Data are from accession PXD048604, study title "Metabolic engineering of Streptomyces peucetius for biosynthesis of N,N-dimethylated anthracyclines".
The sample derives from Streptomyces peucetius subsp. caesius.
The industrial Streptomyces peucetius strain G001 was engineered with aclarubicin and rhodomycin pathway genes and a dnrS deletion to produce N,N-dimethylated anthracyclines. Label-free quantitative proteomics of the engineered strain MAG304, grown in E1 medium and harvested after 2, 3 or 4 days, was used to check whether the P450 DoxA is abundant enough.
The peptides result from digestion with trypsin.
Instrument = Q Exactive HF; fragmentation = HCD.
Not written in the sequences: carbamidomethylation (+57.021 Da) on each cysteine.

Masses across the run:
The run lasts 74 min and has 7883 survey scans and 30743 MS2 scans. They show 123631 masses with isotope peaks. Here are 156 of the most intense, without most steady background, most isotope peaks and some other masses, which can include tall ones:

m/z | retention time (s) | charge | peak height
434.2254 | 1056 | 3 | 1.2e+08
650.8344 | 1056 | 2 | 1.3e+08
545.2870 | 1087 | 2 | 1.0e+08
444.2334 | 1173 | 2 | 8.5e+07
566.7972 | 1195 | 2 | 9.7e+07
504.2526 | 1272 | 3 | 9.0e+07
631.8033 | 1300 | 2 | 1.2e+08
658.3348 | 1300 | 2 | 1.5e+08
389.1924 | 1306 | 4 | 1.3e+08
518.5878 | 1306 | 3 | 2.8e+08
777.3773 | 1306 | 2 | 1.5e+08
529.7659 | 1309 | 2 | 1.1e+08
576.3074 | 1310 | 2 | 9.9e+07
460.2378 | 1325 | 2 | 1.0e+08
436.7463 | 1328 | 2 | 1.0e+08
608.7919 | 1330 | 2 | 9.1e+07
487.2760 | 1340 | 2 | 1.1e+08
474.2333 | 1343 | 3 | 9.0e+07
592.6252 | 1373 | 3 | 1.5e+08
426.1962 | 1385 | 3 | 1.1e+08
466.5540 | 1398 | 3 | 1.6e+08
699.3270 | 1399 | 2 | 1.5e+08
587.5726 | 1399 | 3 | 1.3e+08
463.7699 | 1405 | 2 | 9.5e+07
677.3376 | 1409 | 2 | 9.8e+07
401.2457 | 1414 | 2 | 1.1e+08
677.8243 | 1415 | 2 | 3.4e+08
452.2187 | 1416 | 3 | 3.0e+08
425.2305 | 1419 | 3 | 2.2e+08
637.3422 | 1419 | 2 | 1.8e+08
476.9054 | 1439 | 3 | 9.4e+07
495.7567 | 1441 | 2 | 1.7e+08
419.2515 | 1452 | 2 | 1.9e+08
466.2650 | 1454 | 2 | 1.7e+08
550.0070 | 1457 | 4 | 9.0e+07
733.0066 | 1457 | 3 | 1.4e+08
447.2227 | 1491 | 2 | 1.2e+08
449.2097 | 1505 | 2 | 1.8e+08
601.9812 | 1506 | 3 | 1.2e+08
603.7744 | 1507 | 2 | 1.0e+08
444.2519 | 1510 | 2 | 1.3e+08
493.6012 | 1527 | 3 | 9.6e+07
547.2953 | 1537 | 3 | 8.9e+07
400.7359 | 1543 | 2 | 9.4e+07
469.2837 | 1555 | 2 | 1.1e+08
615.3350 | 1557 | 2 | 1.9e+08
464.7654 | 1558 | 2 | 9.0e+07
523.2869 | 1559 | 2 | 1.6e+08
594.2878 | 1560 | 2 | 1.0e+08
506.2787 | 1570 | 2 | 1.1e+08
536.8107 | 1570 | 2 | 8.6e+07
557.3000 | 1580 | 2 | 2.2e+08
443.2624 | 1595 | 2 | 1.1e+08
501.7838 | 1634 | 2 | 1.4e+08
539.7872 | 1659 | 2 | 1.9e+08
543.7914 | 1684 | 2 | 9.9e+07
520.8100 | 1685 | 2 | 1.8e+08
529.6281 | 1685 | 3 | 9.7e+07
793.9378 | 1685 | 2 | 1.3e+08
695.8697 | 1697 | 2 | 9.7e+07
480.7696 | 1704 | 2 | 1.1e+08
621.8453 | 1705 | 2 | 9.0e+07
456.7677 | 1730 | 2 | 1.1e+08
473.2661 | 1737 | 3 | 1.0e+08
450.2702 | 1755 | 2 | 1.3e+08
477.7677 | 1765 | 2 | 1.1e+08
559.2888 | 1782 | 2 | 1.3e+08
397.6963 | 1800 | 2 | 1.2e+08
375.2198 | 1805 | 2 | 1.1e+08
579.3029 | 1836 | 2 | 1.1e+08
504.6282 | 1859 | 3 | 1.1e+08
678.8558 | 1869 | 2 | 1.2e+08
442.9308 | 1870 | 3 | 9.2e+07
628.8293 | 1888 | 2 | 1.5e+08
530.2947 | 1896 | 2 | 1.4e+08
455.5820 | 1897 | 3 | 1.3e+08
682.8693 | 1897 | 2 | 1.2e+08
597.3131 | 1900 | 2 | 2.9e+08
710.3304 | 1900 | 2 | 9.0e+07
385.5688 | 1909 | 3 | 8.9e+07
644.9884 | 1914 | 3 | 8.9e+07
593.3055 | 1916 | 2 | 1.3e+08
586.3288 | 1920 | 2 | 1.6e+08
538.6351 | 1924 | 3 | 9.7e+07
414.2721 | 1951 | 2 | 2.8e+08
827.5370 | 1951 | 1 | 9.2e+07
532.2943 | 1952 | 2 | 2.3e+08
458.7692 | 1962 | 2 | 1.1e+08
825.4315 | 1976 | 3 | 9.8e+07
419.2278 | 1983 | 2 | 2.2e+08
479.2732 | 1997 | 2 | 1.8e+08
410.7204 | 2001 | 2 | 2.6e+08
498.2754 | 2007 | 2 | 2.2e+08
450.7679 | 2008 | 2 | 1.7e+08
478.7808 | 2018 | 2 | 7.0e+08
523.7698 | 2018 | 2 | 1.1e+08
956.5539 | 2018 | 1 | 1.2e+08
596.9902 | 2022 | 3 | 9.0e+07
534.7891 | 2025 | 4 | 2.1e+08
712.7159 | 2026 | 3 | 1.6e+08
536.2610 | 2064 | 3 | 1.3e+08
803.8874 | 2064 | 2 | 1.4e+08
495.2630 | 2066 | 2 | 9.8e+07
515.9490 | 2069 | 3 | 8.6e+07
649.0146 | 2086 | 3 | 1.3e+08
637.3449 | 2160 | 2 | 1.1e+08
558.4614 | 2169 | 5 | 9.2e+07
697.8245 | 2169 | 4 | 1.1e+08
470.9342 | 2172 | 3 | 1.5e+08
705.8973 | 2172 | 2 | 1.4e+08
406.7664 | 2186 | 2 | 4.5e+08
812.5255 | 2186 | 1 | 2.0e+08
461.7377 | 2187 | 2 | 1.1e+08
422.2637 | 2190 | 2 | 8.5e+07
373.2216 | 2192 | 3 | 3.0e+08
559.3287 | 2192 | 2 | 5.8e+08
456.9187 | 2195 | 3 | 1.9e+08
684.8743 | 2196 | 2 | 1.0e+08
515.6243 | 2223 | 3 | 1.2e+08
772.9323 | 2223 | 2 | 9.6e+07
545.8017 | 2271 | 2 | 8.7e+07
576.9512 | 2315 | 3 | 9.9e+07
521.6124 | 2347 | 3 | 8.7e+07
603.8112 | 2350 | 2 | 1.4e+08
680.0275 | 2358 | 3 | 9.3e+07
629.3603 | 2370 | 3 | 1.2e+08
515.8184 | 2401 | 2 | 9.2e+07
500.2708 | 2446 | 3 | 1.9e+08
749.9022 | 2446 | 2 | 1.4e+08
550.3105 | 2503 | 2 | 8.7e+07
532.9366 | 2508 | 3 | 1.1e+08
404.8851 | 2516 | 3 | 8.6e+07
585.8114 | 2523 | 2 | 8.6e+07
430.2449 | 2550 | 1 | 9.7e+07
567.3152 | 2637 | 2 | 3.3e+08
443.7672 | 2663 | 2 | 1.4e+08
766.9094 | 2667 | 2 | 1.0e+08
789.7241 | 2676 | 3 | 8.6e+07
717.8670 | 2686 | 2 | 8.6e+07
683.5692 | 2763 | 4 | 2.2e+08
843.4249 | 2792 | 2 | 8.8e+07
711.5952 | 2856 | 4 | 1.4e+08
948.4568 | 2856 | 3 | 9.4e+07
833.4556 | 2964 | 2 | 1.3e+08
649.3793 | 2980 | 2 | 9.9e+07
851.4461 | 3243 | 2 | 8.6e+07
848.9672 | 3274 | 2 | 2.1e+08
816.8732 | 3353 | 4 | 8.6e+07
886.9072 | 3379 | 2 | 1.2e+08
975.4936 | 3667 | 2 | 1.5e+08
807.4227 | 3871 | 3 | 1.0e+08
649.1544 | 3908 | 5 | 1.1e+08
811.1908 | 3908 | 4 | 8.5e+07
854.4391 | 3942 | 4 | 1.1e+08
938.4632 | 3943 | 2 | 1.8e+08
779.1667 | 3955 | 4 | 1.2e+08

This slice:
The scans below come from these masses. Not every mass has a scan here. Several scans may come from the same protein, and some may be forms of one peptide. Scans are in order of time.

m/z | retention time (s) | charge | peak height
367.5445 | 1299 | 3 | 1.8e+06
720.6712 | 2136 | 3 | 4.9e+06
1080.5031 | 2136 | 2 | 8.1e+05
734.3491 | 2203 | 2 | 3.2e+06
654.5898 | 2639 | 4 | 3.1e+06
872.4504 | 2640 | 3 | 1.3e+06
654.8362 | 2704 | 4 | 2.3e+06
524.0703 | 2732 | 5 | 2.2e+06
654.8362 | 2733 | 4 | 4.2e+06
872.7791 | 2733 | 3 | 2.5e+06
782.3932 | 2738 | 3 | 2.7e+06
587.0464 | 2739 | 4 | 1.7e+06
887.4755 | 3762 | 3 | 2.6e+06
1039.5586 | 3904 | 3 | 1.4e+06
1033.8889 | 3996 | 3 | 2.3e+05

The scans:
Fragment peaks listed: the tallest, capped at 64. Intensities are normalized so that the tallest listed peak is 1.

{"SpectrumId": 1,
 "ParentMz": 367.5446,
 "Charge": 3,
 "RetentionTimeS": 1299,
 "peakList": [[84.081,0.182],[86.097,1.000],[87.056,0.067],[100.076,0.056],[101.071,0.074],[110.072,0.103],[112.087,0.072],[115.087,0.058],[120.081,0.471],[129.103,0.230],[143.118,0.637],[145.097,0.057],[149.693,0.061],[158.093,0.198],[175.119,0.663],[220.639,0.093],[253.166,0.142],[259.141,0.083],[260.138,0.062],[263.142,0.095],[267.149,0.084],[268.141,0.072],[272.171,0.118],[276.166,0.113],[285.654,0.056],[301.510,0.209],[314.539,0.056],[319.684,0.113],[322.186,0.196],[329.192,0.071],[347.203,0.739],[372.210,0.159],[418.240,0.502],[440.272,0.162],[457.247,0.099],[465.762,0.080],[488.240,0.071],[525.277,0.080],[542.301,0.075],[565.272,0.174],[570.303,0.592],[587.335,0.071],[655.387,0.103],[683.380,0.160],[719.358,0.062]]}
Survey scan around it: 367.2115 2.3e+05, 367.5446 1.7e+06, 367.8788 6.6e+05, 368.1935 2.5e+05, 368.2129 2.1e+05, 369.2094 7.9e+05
Potential peptides: no peptide assigned

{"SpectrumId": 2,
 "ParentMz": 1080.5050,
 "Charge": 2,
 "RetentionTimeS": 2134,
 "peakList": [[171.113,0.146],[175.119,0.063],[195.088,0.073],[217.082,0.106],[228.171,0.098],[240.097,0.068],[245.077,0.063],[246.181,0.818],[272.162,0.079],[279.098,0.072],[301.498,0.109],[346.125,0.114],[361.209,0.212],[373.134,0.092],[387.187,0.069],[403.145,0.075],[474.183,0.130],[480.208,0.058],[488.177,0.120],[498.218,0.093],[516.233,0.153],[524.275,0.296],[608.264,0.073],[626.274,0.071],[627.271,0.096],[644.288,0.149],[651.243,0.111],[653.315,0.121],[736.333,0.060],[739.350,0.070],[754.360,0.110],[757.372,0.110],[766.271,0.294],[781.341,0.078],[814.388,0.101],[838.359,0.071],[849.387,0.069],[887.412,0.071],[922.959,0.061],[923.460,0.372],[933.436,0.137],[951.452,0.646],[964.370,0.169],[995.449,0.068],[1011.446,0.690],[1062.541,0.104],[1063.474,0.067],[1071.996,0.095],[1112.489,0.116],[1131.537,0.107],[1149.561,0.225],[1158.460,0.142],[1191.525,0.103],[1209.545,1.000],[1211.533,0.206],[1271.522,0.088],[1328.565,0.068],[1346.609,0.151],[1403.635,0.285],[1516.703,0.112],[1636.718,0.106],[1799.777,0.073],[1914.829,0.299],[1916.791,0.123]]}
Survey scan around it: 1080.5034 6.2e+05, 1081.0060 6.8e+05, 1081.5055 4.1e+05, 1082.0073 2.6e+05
Potential peptides:
1. GITDEQLGHPTPCTEYDVK [99%]
Peak labels:
ion	m/z
y10	1209.545
y2	246.181
y8	1011.446
b9	951.452
a9	923.460
b17	1914.829
y4	524.275
internal PCTEYD	766.271
y12	1403.635
b11	1149.561
y3	361.209
b5	516.233
y11	1346.609
b6	644.288
b2	171.113
b9-H2O	933.436
internal TDEQ	474.183
y5	653.315
internal PCTE	488.177
y9	1112.489
internal TDE	346.125
y13	1516.703
internal PCTEY	651.243
b7	757.372
y6	754.360
b11-H2O	1131.537
b15	1636.718
internal TD	217.082
y10-H2O	1191.525
b8	814.388
y2-H2O	228.171
b6-NH3	627.271
p-NH3^2+	1071.996
b5-H2O	498.218
internal DEQ	373.134
b3	272.162
b16	1799.777
internal GH	195.088
internal YD	279.098
b6-H2O	626.274
y15^2+	887.412
b7-H2O	739.350
b4	387.187
y17^2+	995.449
internal DE	245.077

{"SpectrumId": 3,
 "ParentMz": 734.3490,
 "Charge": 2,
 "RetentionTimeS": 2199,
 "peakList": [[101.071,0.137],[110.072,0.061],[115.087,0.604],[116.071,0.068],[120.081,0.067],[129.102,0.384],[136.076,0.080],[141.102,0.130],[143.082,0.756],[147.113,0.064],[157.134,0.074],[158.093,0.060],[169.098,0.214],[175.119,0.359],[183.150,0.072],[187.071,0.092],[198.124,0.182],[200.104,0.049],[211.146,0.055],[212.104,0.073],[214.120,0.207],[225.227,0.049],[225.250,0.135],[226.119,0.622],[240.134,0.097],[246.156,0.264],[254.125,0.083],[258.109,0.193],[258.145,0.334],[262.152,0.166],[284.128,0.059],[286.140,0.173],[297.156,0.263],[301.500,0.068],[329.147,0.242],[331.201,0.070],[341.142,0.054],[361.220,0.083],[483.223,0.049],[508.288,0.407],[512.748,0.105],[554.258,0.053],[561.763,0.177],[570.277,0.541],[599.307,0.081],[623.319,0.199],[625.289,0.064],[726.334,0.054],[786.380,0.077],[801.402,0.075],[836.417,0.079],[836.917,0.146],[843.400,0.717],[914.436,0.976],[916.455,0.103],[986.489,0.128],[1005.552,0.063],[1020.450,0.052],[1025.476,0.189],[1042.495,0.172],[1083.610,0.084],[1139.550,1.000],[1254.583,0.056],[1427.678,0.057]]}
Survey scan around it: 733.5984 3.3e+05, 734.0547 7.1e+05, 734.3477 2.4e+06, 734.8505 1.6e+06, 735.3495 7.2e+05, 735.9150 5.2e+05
Potential peptides:
1. AAADPQAGYDFVSR [99%]
Peak labels:
ion	m/z
y10	1139.550
y8	914.436
b2	143.082
y7	843.400
internal PQ	226.119
a2	115.087
y10^2+	570.277
y4	508.288
y1	175.119
internal PQA	297.156
b4	329.147
b3	214.120
y5	623.319
internal AAD	258.109
y9-NH3	1025.476
internal PQ-CO	198.124
y10-NH3^2+	561.763
y9	1042.495
y2	262.152
Q immonium	101.071
y9-H2O^2+	512.748
internal AD	187.071
y3	361.220
Y immonium	136.076
y6	786.380
F immonium	120.081
b7	625.289
y1-NH3	158.093
y11	1254.583
b6	554.258
internal QA	200.104

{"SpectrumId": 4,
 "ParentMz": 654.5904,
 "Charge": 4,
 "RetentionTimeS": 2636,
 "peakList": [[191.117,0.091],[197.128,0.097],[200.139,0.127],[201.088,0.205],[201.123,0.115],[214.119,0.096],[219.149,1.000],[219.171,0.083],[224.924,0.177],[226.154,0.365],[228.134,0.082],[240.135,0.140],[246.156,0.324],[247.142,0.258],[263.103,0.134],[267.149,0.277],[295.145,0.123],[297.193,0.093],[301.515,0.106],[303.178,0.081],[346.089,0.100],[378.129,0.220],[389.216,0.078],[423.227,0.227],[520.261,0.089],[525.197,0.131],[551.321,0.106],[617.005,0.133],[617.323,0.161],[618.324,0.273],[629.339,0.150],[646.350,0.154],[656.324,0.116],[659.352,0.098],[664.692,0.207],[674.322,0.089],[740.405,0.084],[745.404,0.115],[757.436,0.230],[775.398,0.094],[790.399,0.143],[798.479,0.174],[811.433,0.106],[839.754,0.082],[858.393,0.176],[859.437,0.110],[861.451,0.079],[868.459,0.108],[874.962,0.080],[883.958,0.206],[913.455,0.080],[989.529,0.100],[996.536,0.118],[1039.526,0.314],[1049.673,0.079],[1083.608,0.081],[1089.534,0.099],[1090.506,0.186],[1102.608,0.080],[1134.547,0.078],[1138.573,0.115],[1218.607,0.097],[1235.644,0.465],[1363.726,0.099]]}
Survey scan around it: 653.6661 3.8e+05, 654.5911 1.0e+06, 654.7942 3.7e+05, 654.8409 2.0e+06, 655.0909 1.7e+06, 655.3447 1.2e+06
Potential peptides:
1. VFFDDPKAFGQKPVGNGPYKFEK [99%]
Peak labels:
ion	m/z
a2	219.149
y11	1235.644
y9	1039.526
y11^2+	618.324
b2	247.142
y3	423.227
internal FDD	378.129
y18^3+	664.692
y16^2+	883.958
internal PKAFGQ	629.339
y21^3+	790.399
internal FFDD	525.197
y18^2+	996.536
y10	1138.573
y7	868.459
y4	551.321
y6	811.433
y12	1363.726
y11-NH3	1218.607
internal PKA	297.193
y9^2+	520.261
y16-H2O^2+	874.962
internal PYK	389.216

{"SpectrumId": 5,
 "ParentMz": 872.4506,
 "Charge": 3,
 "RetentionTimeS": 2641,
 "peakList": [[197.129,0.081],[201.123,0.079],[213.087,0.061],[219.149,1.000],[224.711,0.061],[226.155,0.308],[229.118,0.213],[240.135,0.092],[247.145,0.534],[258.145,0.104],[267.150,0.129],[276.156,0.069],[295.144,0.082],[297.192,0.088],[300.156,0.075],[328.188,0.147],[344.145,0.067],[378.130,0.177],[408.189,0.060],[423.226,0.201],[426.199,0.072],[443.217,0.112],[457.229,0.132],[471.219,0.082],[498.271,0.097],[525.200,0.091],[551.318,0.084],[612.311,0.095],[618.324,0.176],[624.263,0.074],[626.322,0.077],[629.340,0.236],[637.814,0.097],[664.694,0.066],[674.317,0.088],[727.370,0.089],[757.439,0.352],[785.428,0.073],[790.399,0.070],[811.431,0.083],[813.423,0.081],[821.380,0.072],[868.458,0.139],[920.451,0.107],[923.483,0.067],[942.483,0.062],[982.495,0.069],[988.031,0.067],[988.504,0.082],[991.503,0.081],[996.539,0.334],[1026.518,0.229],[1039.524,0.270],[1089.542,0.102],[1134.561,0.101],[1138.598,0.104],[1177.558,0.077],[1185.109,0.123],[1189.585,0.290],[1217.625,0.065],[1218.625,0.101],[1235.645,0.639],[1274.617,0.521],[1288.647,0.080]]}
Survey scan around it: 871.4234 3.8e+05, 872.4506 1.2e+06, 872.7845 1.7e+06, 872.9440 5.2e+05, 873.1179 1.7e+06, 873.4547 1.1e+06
Same neutral mass as scan 4, at another charge and at about the same time. Shared peaks include that scan's y6, y7, y9, y10, y11, y11^2+, y18^2+ and y21^3+.
Potential peptides:
1. VFFDDPKAFGQKPVGNGPYKFEK [99%]
Peak labels:
ion	m/z
a2	219.149
y11	1235.645
b2	247.145
y18^2+	996.539
internal PK	226.155
y9	1039.524
internal PKAFGQ	629.340
y3	423.226
internal FDD	378.130
y11^2+	618.324
y7	868.458
internal FF-CO	267.150
y21^2+	1185.109
b8	920.451
y10	1138.598
y2-H2O	258.145
y11-NH3	1218.625
internal FFDD	525.200
internal PKA	297.192
y4	551.318
y6	811.431
internal FF	295.144
internal PV	197.129
b5	624.263
y21^3+	790.399
y2	276.156
y8	982.495
y18-NH3^2+	988.031
y11-H2O	1217.625
b18-H2O^2+	942.483
internal DP	213.087
Likely interfering peptide: LDVEVYGEITQHDVK [z=2] - b2 229.118, b3 328.188, b4 457.229, y4 498.271, y6 727.370, y9 1026.518, y10 1189.585

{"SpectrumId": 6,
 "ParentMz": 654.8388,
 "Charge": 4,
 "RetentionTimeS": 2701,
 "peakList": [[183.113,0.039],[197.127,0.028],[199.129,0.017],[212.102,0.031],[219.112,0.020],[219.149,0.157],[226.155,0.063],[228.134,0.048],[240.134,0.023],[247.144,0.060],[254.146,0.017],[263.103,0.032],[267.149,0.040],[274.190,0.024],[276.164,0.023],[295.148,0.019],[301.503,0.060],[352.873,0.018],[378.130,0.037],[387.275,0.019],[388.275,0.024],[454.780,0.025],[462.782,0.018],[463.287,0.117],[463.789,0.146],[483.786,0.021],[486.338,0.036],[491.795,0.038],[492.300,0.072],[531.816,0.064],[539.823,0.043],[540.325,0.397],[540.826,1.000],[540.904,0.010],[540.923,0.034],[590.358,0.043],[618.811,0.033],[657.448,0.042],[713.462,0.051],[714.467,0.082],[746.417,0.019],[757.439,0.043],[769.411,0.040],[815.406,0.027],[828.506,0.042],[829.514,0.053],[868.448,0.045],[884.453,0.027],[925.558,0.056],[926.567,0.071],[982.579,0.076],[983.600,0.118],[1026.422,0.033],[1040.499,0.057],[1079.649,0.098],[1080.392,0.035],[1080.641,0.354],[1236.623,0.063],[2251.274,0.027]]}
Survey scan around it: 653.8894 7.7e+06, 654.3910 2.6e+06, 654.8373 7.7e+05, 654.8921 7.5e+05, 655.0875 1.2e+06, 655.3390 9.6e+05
Relative to scan 4, the neutral mass is about 0.99 Da heavier. Shared peaks include scan 4's b2 and y7. Moved by the same mass, divided by the ion's charge: scan 4's y9 to 1040.499, y11 to 1236.623, y11^2+ to 618.811, y16^2+ to 884.453.
Potential peptides:
1. VFFDDPKAFGQKPVGN[Deamidated]GPYKFEK [70%]
Peak labels:
ion	m/z
a2	219.149
y11	1236.623
b2	247.144
y9	1040.499
y7	868.448
y11^2+	618.811
y16^2+	884.453
y4^2+	276.164

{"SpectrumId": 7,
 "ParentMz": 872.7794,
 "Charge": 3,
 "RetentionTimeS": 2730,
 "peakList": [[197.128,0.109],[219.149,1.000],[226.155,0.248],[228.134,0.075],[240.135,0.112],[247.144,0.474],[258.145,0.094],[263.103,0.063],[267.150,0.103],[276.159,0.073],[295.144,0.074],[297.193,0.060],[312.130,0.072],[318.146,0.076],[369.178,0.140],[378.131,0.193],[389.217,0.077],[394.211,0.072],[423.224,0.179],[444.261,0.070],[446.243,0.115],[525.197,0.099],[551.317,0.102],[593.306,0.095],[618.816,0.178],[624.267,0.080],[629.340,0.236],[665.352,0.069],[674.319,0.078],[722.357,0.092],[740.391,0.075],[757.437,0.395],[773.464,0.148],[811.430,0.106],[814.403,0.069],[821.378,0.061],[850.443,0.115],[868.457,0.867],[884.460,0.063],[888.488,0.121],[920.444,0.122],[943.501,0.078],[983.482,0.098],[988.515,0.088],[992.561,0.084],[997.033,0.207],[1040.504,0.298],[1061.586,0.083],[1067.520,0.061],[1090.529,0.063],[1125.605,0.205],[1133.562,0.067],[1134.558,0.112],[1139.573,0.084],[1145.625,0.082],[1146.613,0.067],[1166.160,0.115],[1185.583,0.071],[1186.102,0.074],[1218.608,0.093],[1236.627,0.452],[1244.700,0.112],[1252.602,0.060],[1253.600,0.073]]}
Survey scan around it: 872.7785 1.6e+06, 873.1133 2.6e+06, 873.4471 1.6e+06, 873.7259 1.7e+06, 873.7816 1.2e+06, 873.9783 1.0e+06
Relative to scan 4, the neutral mass is about 0.98 Da heavier. Shared peaks include scan 4's b2, y3, y4, y6 and y7. Moved by the same mass, divided by the ion's charge: that scan's y9 to 1040.504, y10 to 1139.573, y11 to 1236.627, y11^2+ to 618.816, y16^2+ to 884.460.
Potential peptides:
1. VFFDDPKAFGQKPVGN[Deamidated]GPYKFEK [99%]
Peak labels:
ion	m/z
a2	219.149
y7	868.457
b2	247.144
y11	1236.627
y9	1040.504
internal PK	226.155
internal PKAFGQ	629.340
y18^2+	997.033
internal FDD	378.131
y3	423.224
y11^2+	618.816
internal PVGN[Deamidated]	369.178
b8	920.444
internal GPYK	446.243
y7-H2O	850.443
internal PV	197.128
y6	811.430
internal FF-CO	267.150
y4	551.317
internal FFDD	525.197
y8	983.482
y2-H2O	258.145
y11-H2O	1218.608
y18-NH3^2+	988.515
y10	1139.573
b5	624.267
internal PYK	389.217
internal GPY	318.146
internal FF	295.144
y2	276.159
b11 13C	1253.600
b3	394.211
y21^2+	1185.583
internal PKAF	444.261
internal FD	263.103
y16^2+	884.460
b9	1067.520
internal PKA	297.193
b11	1252.602

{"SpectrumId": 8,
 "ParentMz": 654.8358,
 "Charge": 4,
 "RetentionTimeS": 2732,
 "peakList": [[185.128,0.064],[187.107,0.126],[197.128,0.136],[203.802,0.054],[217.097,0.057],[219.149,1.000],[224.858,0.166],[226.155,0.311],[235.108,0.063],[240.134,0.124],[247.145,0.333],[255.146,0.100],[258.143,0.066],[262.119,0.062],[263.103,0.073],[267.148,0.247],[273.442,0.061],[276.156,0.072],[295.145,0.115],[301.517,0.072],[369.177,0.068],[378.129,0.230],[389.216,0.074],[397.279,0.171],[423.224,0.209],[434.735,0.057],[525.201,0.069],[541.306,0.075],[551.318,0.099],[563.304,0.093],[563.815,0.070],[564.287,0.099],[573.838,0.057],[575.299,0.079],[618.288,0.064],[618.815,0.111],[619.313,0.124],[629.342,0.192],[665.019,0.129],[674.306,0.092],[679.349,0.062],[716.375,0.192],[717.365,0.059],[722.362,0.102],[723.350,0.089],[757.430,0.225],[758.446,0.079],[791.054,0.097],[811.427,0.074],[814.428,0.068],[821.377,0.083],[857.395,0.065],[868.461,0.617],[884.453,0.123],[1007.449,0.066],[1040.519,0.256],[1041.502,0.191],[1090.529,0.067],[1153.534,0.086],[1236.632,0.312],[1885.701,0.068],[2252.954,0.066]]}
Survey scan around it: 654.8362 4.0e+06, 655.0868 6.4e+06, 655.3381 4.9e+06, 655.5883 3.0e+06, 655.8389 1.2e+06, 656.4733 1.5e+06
The same neutral mass as scan 7, at another charge and at about the same time. The peaks in common include scan 7's y3, y4, y6, y7, y9, y11, y11^2+ and y16^2+.
Potential peptides:
1. VFFDDPKAFGQKPVGN[Deamidated]GPYKFEK [90%]
Peak labels:
ion	m/z
a2	219.149
y7	868.461
b2	247.145
y11	1236.632
internal PK	226.155
y9	1040.519
internal FF-CO	267.148
internal FDD	378.129
y3	423.224
internal PKAFGQ	629.342
internal PV	197.128
y18^3+	665.019
y11^2+ 13C	619.313
y16^2+	884.453
internal FF	295.145
y11^2+	618.815
y4	551.318
y6	811.427
internal PYK	389.216
internal FD	263.103
y2	276.156
internal FFDD	525.201
internal PVGN[Deamidated]	369.177
y2-H2O	258.143
b11-NH3^2+	618.288
internal FD-CO	235.108
y7^2+	434.735

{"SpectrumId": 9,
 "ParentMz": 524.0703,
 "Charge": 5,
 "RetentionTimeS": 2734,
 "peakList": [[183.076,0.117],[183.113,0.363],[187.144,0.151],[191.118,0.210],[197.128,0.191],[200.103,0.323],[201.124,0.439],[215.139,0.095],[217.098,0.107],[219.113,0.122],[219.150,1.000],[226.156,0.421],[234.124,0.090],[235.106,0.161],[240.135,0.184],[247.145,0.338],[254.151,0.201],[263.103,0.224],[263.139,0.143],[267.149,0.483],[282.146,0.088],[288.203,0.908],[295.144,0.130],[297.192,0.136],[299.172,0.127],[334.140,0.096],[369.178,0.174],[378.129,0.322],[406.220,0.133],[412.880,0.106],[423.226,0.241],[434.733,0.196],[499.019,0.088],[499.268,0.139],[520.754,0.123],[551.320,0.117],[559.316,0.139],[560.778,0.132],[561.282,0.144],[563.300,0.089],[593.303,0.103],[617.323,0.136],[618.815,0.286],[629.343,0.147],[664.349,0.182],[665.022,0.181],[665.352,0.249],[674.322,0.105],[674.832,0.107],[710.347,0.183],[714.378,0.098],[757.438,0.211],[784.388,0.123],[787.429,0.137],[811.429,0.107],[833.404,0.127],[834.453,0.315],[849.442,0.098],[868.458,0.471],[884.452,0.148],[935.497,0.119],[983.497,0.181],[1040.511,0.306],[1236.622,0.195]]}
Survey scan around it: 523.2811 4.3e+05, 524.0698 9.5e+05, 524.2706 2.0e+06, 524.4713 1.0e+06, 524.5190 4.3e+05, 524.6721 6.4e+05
The same neutral mass as scan 8, in a different charge state and at about the same time. The peaks in common include that scan's y6, y7, y7^2+, y9, y11, y11^2+, y16^2+ and y18^3+.
Potential peptides:
1. VFFDDPKAFGQKPVGN[Deamidated]GPYKFEK [99%]
Peak labels:
ion	m/z
a2	219.150
y7	868.458
b2	247.145
internal FDD	378.129
y9	1040.511
y11^2+	618.815
y18^3+ 13C	665.352
y3	423.226
internal PVG	254.151
y7^2+	434.733
y11	1236.622
y18^3+	665.022
y8	983.497
internal PVGN[Deamidated]	369.178
y16^2+	884.452
internal PKAFGQ	629.343
y10-H2O^2+	561.282
internal PKA	297.192
y6^2+	406.220
y9^2+	520.754
y4	551.320
y6	811.429
y11^3+	412.880
y5	714.378

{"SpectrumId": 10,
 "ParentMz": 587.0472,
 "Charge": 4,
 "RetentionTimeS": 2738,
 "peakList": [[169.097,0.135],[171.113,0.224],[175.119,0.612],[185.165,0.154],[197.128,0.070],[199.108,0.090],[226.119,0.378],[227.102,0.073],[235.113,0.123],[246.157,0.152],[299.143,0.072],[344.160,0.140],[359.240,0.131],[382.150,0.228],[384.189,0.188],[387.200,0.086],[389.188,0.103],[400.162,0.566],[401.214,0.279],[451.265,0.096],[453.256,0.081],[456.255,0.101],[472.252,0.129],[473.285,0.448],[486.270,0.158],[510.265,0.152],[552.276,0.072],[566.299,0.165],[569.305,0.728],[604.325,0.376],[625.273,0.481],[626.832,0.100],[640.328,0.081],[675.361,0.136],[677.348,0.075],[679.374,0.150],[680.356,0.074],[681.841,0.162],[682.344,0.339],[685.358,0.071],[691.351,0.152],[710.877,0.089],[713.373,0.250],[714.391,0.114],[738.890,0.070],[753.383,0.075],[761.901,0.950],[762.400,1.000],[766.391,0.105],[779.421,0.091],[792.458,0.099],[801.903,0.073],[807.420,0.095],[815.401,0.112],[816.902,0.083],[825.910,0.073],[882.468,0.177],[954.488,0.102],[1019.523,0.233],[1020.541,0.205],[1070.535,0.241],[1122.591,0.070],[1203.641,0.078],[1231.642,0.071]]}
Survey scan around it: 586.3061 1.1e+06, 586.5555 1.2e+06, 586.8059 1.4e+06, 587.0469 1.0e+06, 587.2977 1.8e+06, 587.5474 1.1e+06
Potential peptides:
1. DFHPQPTPGAARPWAFPAPER [99%]
Peak labels:
ion	m/z
y14^2+ 13C	762.400
y14^2+	761.901
y5	569.305
y1	175.119
b3	400.162
b5	625.273
internal PGA	226.119
y3	401.214
y13^2+	713.373
y9	1070.535
b3-H2O	382.150
y3-NH3	384.189
y4	472.252
b15^2+	815.401
internal AFPA	387.200
internal PGAAR	453.256
y14-NH3^2+	753.383
y5-NH3	552.276

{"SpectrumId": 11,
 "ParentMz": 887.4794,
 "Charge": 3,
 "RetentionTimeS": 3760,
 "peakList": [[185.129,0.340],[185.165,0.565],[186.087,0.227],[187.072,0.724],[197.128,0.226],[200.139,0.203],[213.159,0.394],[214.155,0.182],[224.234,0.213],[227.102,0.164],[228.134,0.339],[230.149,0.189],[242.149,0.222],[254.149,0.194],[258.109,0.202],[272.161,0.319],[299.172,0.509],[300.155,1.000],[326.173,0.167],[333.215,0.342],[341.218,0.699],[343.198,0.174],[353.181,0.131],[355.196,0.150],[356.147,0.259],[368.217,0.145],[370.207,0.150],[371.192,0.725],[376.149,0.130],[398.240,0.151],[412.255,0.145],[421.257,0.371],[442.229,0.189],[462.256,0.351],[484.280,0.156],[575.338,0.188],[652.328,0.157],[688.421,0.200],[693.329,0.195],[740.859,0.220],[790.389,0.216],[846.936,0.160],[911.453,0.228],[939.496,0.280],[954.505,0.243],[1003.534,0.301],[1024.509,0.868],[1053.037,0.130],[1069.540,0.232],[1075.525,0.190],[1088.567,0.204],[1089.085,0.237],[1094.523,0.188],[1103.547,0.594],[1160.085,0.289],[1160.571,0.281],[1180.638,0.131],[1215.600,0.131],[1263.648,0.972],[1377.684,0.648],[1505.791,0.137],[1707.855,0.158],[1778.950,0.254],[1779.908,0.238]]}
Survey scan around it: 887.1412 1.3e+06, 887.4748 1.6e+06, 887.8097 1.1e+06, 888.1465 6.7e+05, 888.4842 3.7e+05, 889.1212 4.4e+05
Potential peptides:
1. GEIALANIVATTKNPYDAELIESVK as its M+1 isotope [98%]
Peak labels:
ion	m/z
b3	300.155
y11	1263.648
b4	371.192
b2	187.072
y12	1377.684
internal LAN	299.172
y4	462.256
y3	333.215
a3	272.161
y9	1003.534
y17^2+	939.496
y16	1778.950
y20^2+	1088.567
y6	688.421
y5	575.338
a4	343.198
y15	1707.855
b7-NH3	652.328
b5	484.280
internal ANIV	398.240
internal ALAN	370.207
internal LANI	412.255
y13	1505.791
b4-H2O	353.181
y22^2+	1180.638
internal PYD	376.149

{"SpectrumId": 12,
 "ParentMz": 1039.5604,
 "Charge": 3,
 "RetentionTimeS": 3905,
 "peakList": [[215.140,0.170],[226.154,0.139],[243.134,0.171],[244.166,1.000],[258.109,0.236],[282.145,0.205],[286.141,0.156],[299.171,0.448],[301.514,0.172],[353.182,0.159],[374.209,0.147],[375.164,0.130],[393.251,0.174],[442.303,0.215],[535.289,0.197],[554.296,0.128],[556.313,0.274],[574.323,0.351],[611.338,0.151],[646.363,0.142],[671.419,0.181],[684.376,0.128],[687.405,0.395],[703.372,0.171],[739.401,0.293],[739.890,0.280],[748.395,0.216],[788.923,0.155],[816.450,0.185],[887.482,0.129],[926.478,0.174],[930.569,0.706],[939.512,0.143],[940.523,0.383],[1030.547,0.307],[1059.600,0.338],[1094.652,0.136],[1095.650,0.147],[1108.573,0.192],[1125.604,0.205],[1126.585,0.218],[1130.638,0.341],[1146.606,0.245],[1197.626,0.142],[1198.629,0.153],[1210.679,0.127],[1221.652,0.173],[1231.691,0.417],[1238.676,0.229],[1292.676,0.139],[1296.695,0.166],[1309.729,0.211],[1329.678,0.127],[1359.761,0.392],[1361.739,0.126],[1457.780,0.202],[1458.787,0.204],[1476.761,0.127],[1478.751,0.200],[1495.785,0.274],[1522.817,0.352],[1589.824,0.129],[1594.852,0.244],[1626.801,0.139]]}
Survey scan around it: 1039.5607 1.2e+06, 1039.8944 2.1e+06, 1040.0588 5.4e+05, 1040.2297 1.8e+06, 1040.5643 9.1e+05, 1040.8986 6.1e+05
Potential peptides:
1. QAVASLVDRGQIAGEVYGATAEPLYSLIPK [90%]
Peak labels:
ion	m/z
y2	244.166
y8	930.569
b3	299.171
y11	1231.691
internal PLYSLI	687.405
y13	1359.761
b9	940.523
y14	1522.817
internal PLYSL	574.323
y10	1130.638
y9	1059.600
b15-H2O^2+	739.401
b15-NH3^2+	739.890
b15	1495.785
b16	1594.852
internal AGE	258.109
b12	1238.676
b15^2+	748.395
b13	1309.729
b11	1125.604
b3-NH3	282.145
b15-NH3	1478.751
b11-NH3	1108.573
b12-NH3	1221.652
b4-NH3	353.182
internal GEV	286.141
b16-H2O^2+	788.923
b12-NH3^2+	611.338
internal PLY	374.209
b13-H2O^2+	646.363
y2-H2O	226.154
b11-H2O^2+	554.296
b29-H2O^2+	1476.761

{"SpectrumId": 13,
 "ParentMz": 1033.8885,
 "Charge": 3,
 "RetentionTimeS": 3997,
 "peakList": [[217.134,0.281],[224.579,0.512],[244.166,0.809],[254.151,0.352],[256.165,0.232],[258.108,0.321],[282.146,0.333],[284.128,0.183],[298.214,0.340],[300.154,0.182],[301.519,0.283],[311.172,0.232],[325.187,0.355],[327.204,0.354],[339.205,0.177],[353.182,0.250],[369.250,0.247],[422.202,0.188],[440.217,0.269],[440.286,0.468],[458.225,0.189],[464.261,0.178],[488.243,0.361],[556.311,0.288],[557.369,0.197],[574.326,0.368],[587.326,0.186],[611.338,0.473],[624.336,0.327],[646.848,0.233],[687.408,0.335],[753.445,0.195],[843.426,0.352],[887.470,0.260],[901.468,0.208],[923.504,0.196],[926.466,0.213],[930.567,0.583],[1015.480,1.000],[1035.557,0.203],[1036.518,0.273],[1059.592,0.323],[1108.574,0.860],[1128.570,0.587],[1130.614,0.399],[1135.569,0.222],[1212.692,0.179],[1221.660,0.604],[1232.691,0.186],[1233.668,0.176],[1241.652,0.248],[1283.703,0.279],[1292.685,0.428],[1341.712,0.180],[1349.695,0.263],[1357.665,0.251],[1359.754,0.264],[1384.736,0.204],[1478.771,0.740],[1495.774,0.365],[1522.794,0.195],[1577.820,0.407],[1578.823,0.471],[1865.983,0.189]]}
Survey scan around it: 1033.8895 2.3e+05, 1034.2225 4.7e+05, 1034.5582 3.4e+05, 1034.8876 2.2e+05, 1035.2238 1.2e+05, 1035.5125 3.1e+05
Relative to scan 12, the neutral mass is about 17.02 Da lighter. Shared peaks include that scan's y2, y8, y9, y13 and y14. Shifted by that mass: that scan's b9 to 923.504, b11 to 1108.574, b12 to 1221.660, b13 to 1292.685, b15 to 1478.771.
Potential peptides:
1. [Gln->pyro-Glu]-QAVASLVDRGQIAGEVYGATAEPLYSLIPK [99%]
Peak labels:
ion	m/z
b11	1108.574
y2	244.166
b15	1478.771
b12	1221.660
y8	930.567
b12^2+	611.338
b16 13C	1578.823
b13	1292.685
b16	1577.820
internal PLYSL	574.326
a4	325.187
a3	254.151
internal PLYSLI	687.408
b3	282.146
y9	1059.592
internal AGE	258.108
b5	440.217
y13	1359.754
b14	1349.695
b4	353.182
b13^2+	646.848
b19-NH3^2+	926.466
y5	557.369
b9	923.504
y14	1522.794
b5-H2O	422.202

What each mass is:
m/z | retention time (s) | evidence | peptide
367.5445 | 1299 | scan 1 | no label
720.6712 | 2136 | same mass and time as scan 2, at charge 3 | GITDEQLGHPTPCTEYDVK
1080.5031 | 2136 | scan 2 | GITDEQLGHPTPCTEYDVK
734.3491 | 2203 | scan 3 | AAADPQAGYDFVSR
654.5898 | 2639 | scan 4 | VFFDDPKAFGQKPVGNGPYKFEK
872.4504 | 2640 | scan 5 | VFFDDPKAFGQKPVGNGPYKFEK
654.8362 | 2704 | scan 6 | VFFDDPKAFGQKPVGN[Deamidated]GPYKFEK (uncertain)
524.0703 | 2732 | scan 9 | VFFDDPKAFGQKPVGN[Deamidated]GPYKFEK
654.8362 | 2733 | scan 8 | VFFDDPKAFGQKPVGN[Deamidated]GPYKFEK
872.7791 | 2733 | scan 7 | VFFDDPKAFGQKPVGN[Deamidated]GPYKFEK
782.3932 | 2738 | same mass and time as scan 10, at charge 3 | DFHPQPTPGAARPWAFPAPER
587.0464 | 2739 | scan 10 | DFHPQPTPGAARPWAFPAPER
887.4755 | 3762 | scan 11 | GEIALANIVATTKNPYDAELIESVK as its M+1 isotope
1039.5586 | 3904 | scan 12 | QAVASLVDRGQIAGEVYGATAEPLYSLIPK
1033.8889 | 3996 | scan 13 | [Gln->pyro-Glu]-QAVASLVDRGQIAGEVYGATAEPLYSLIPK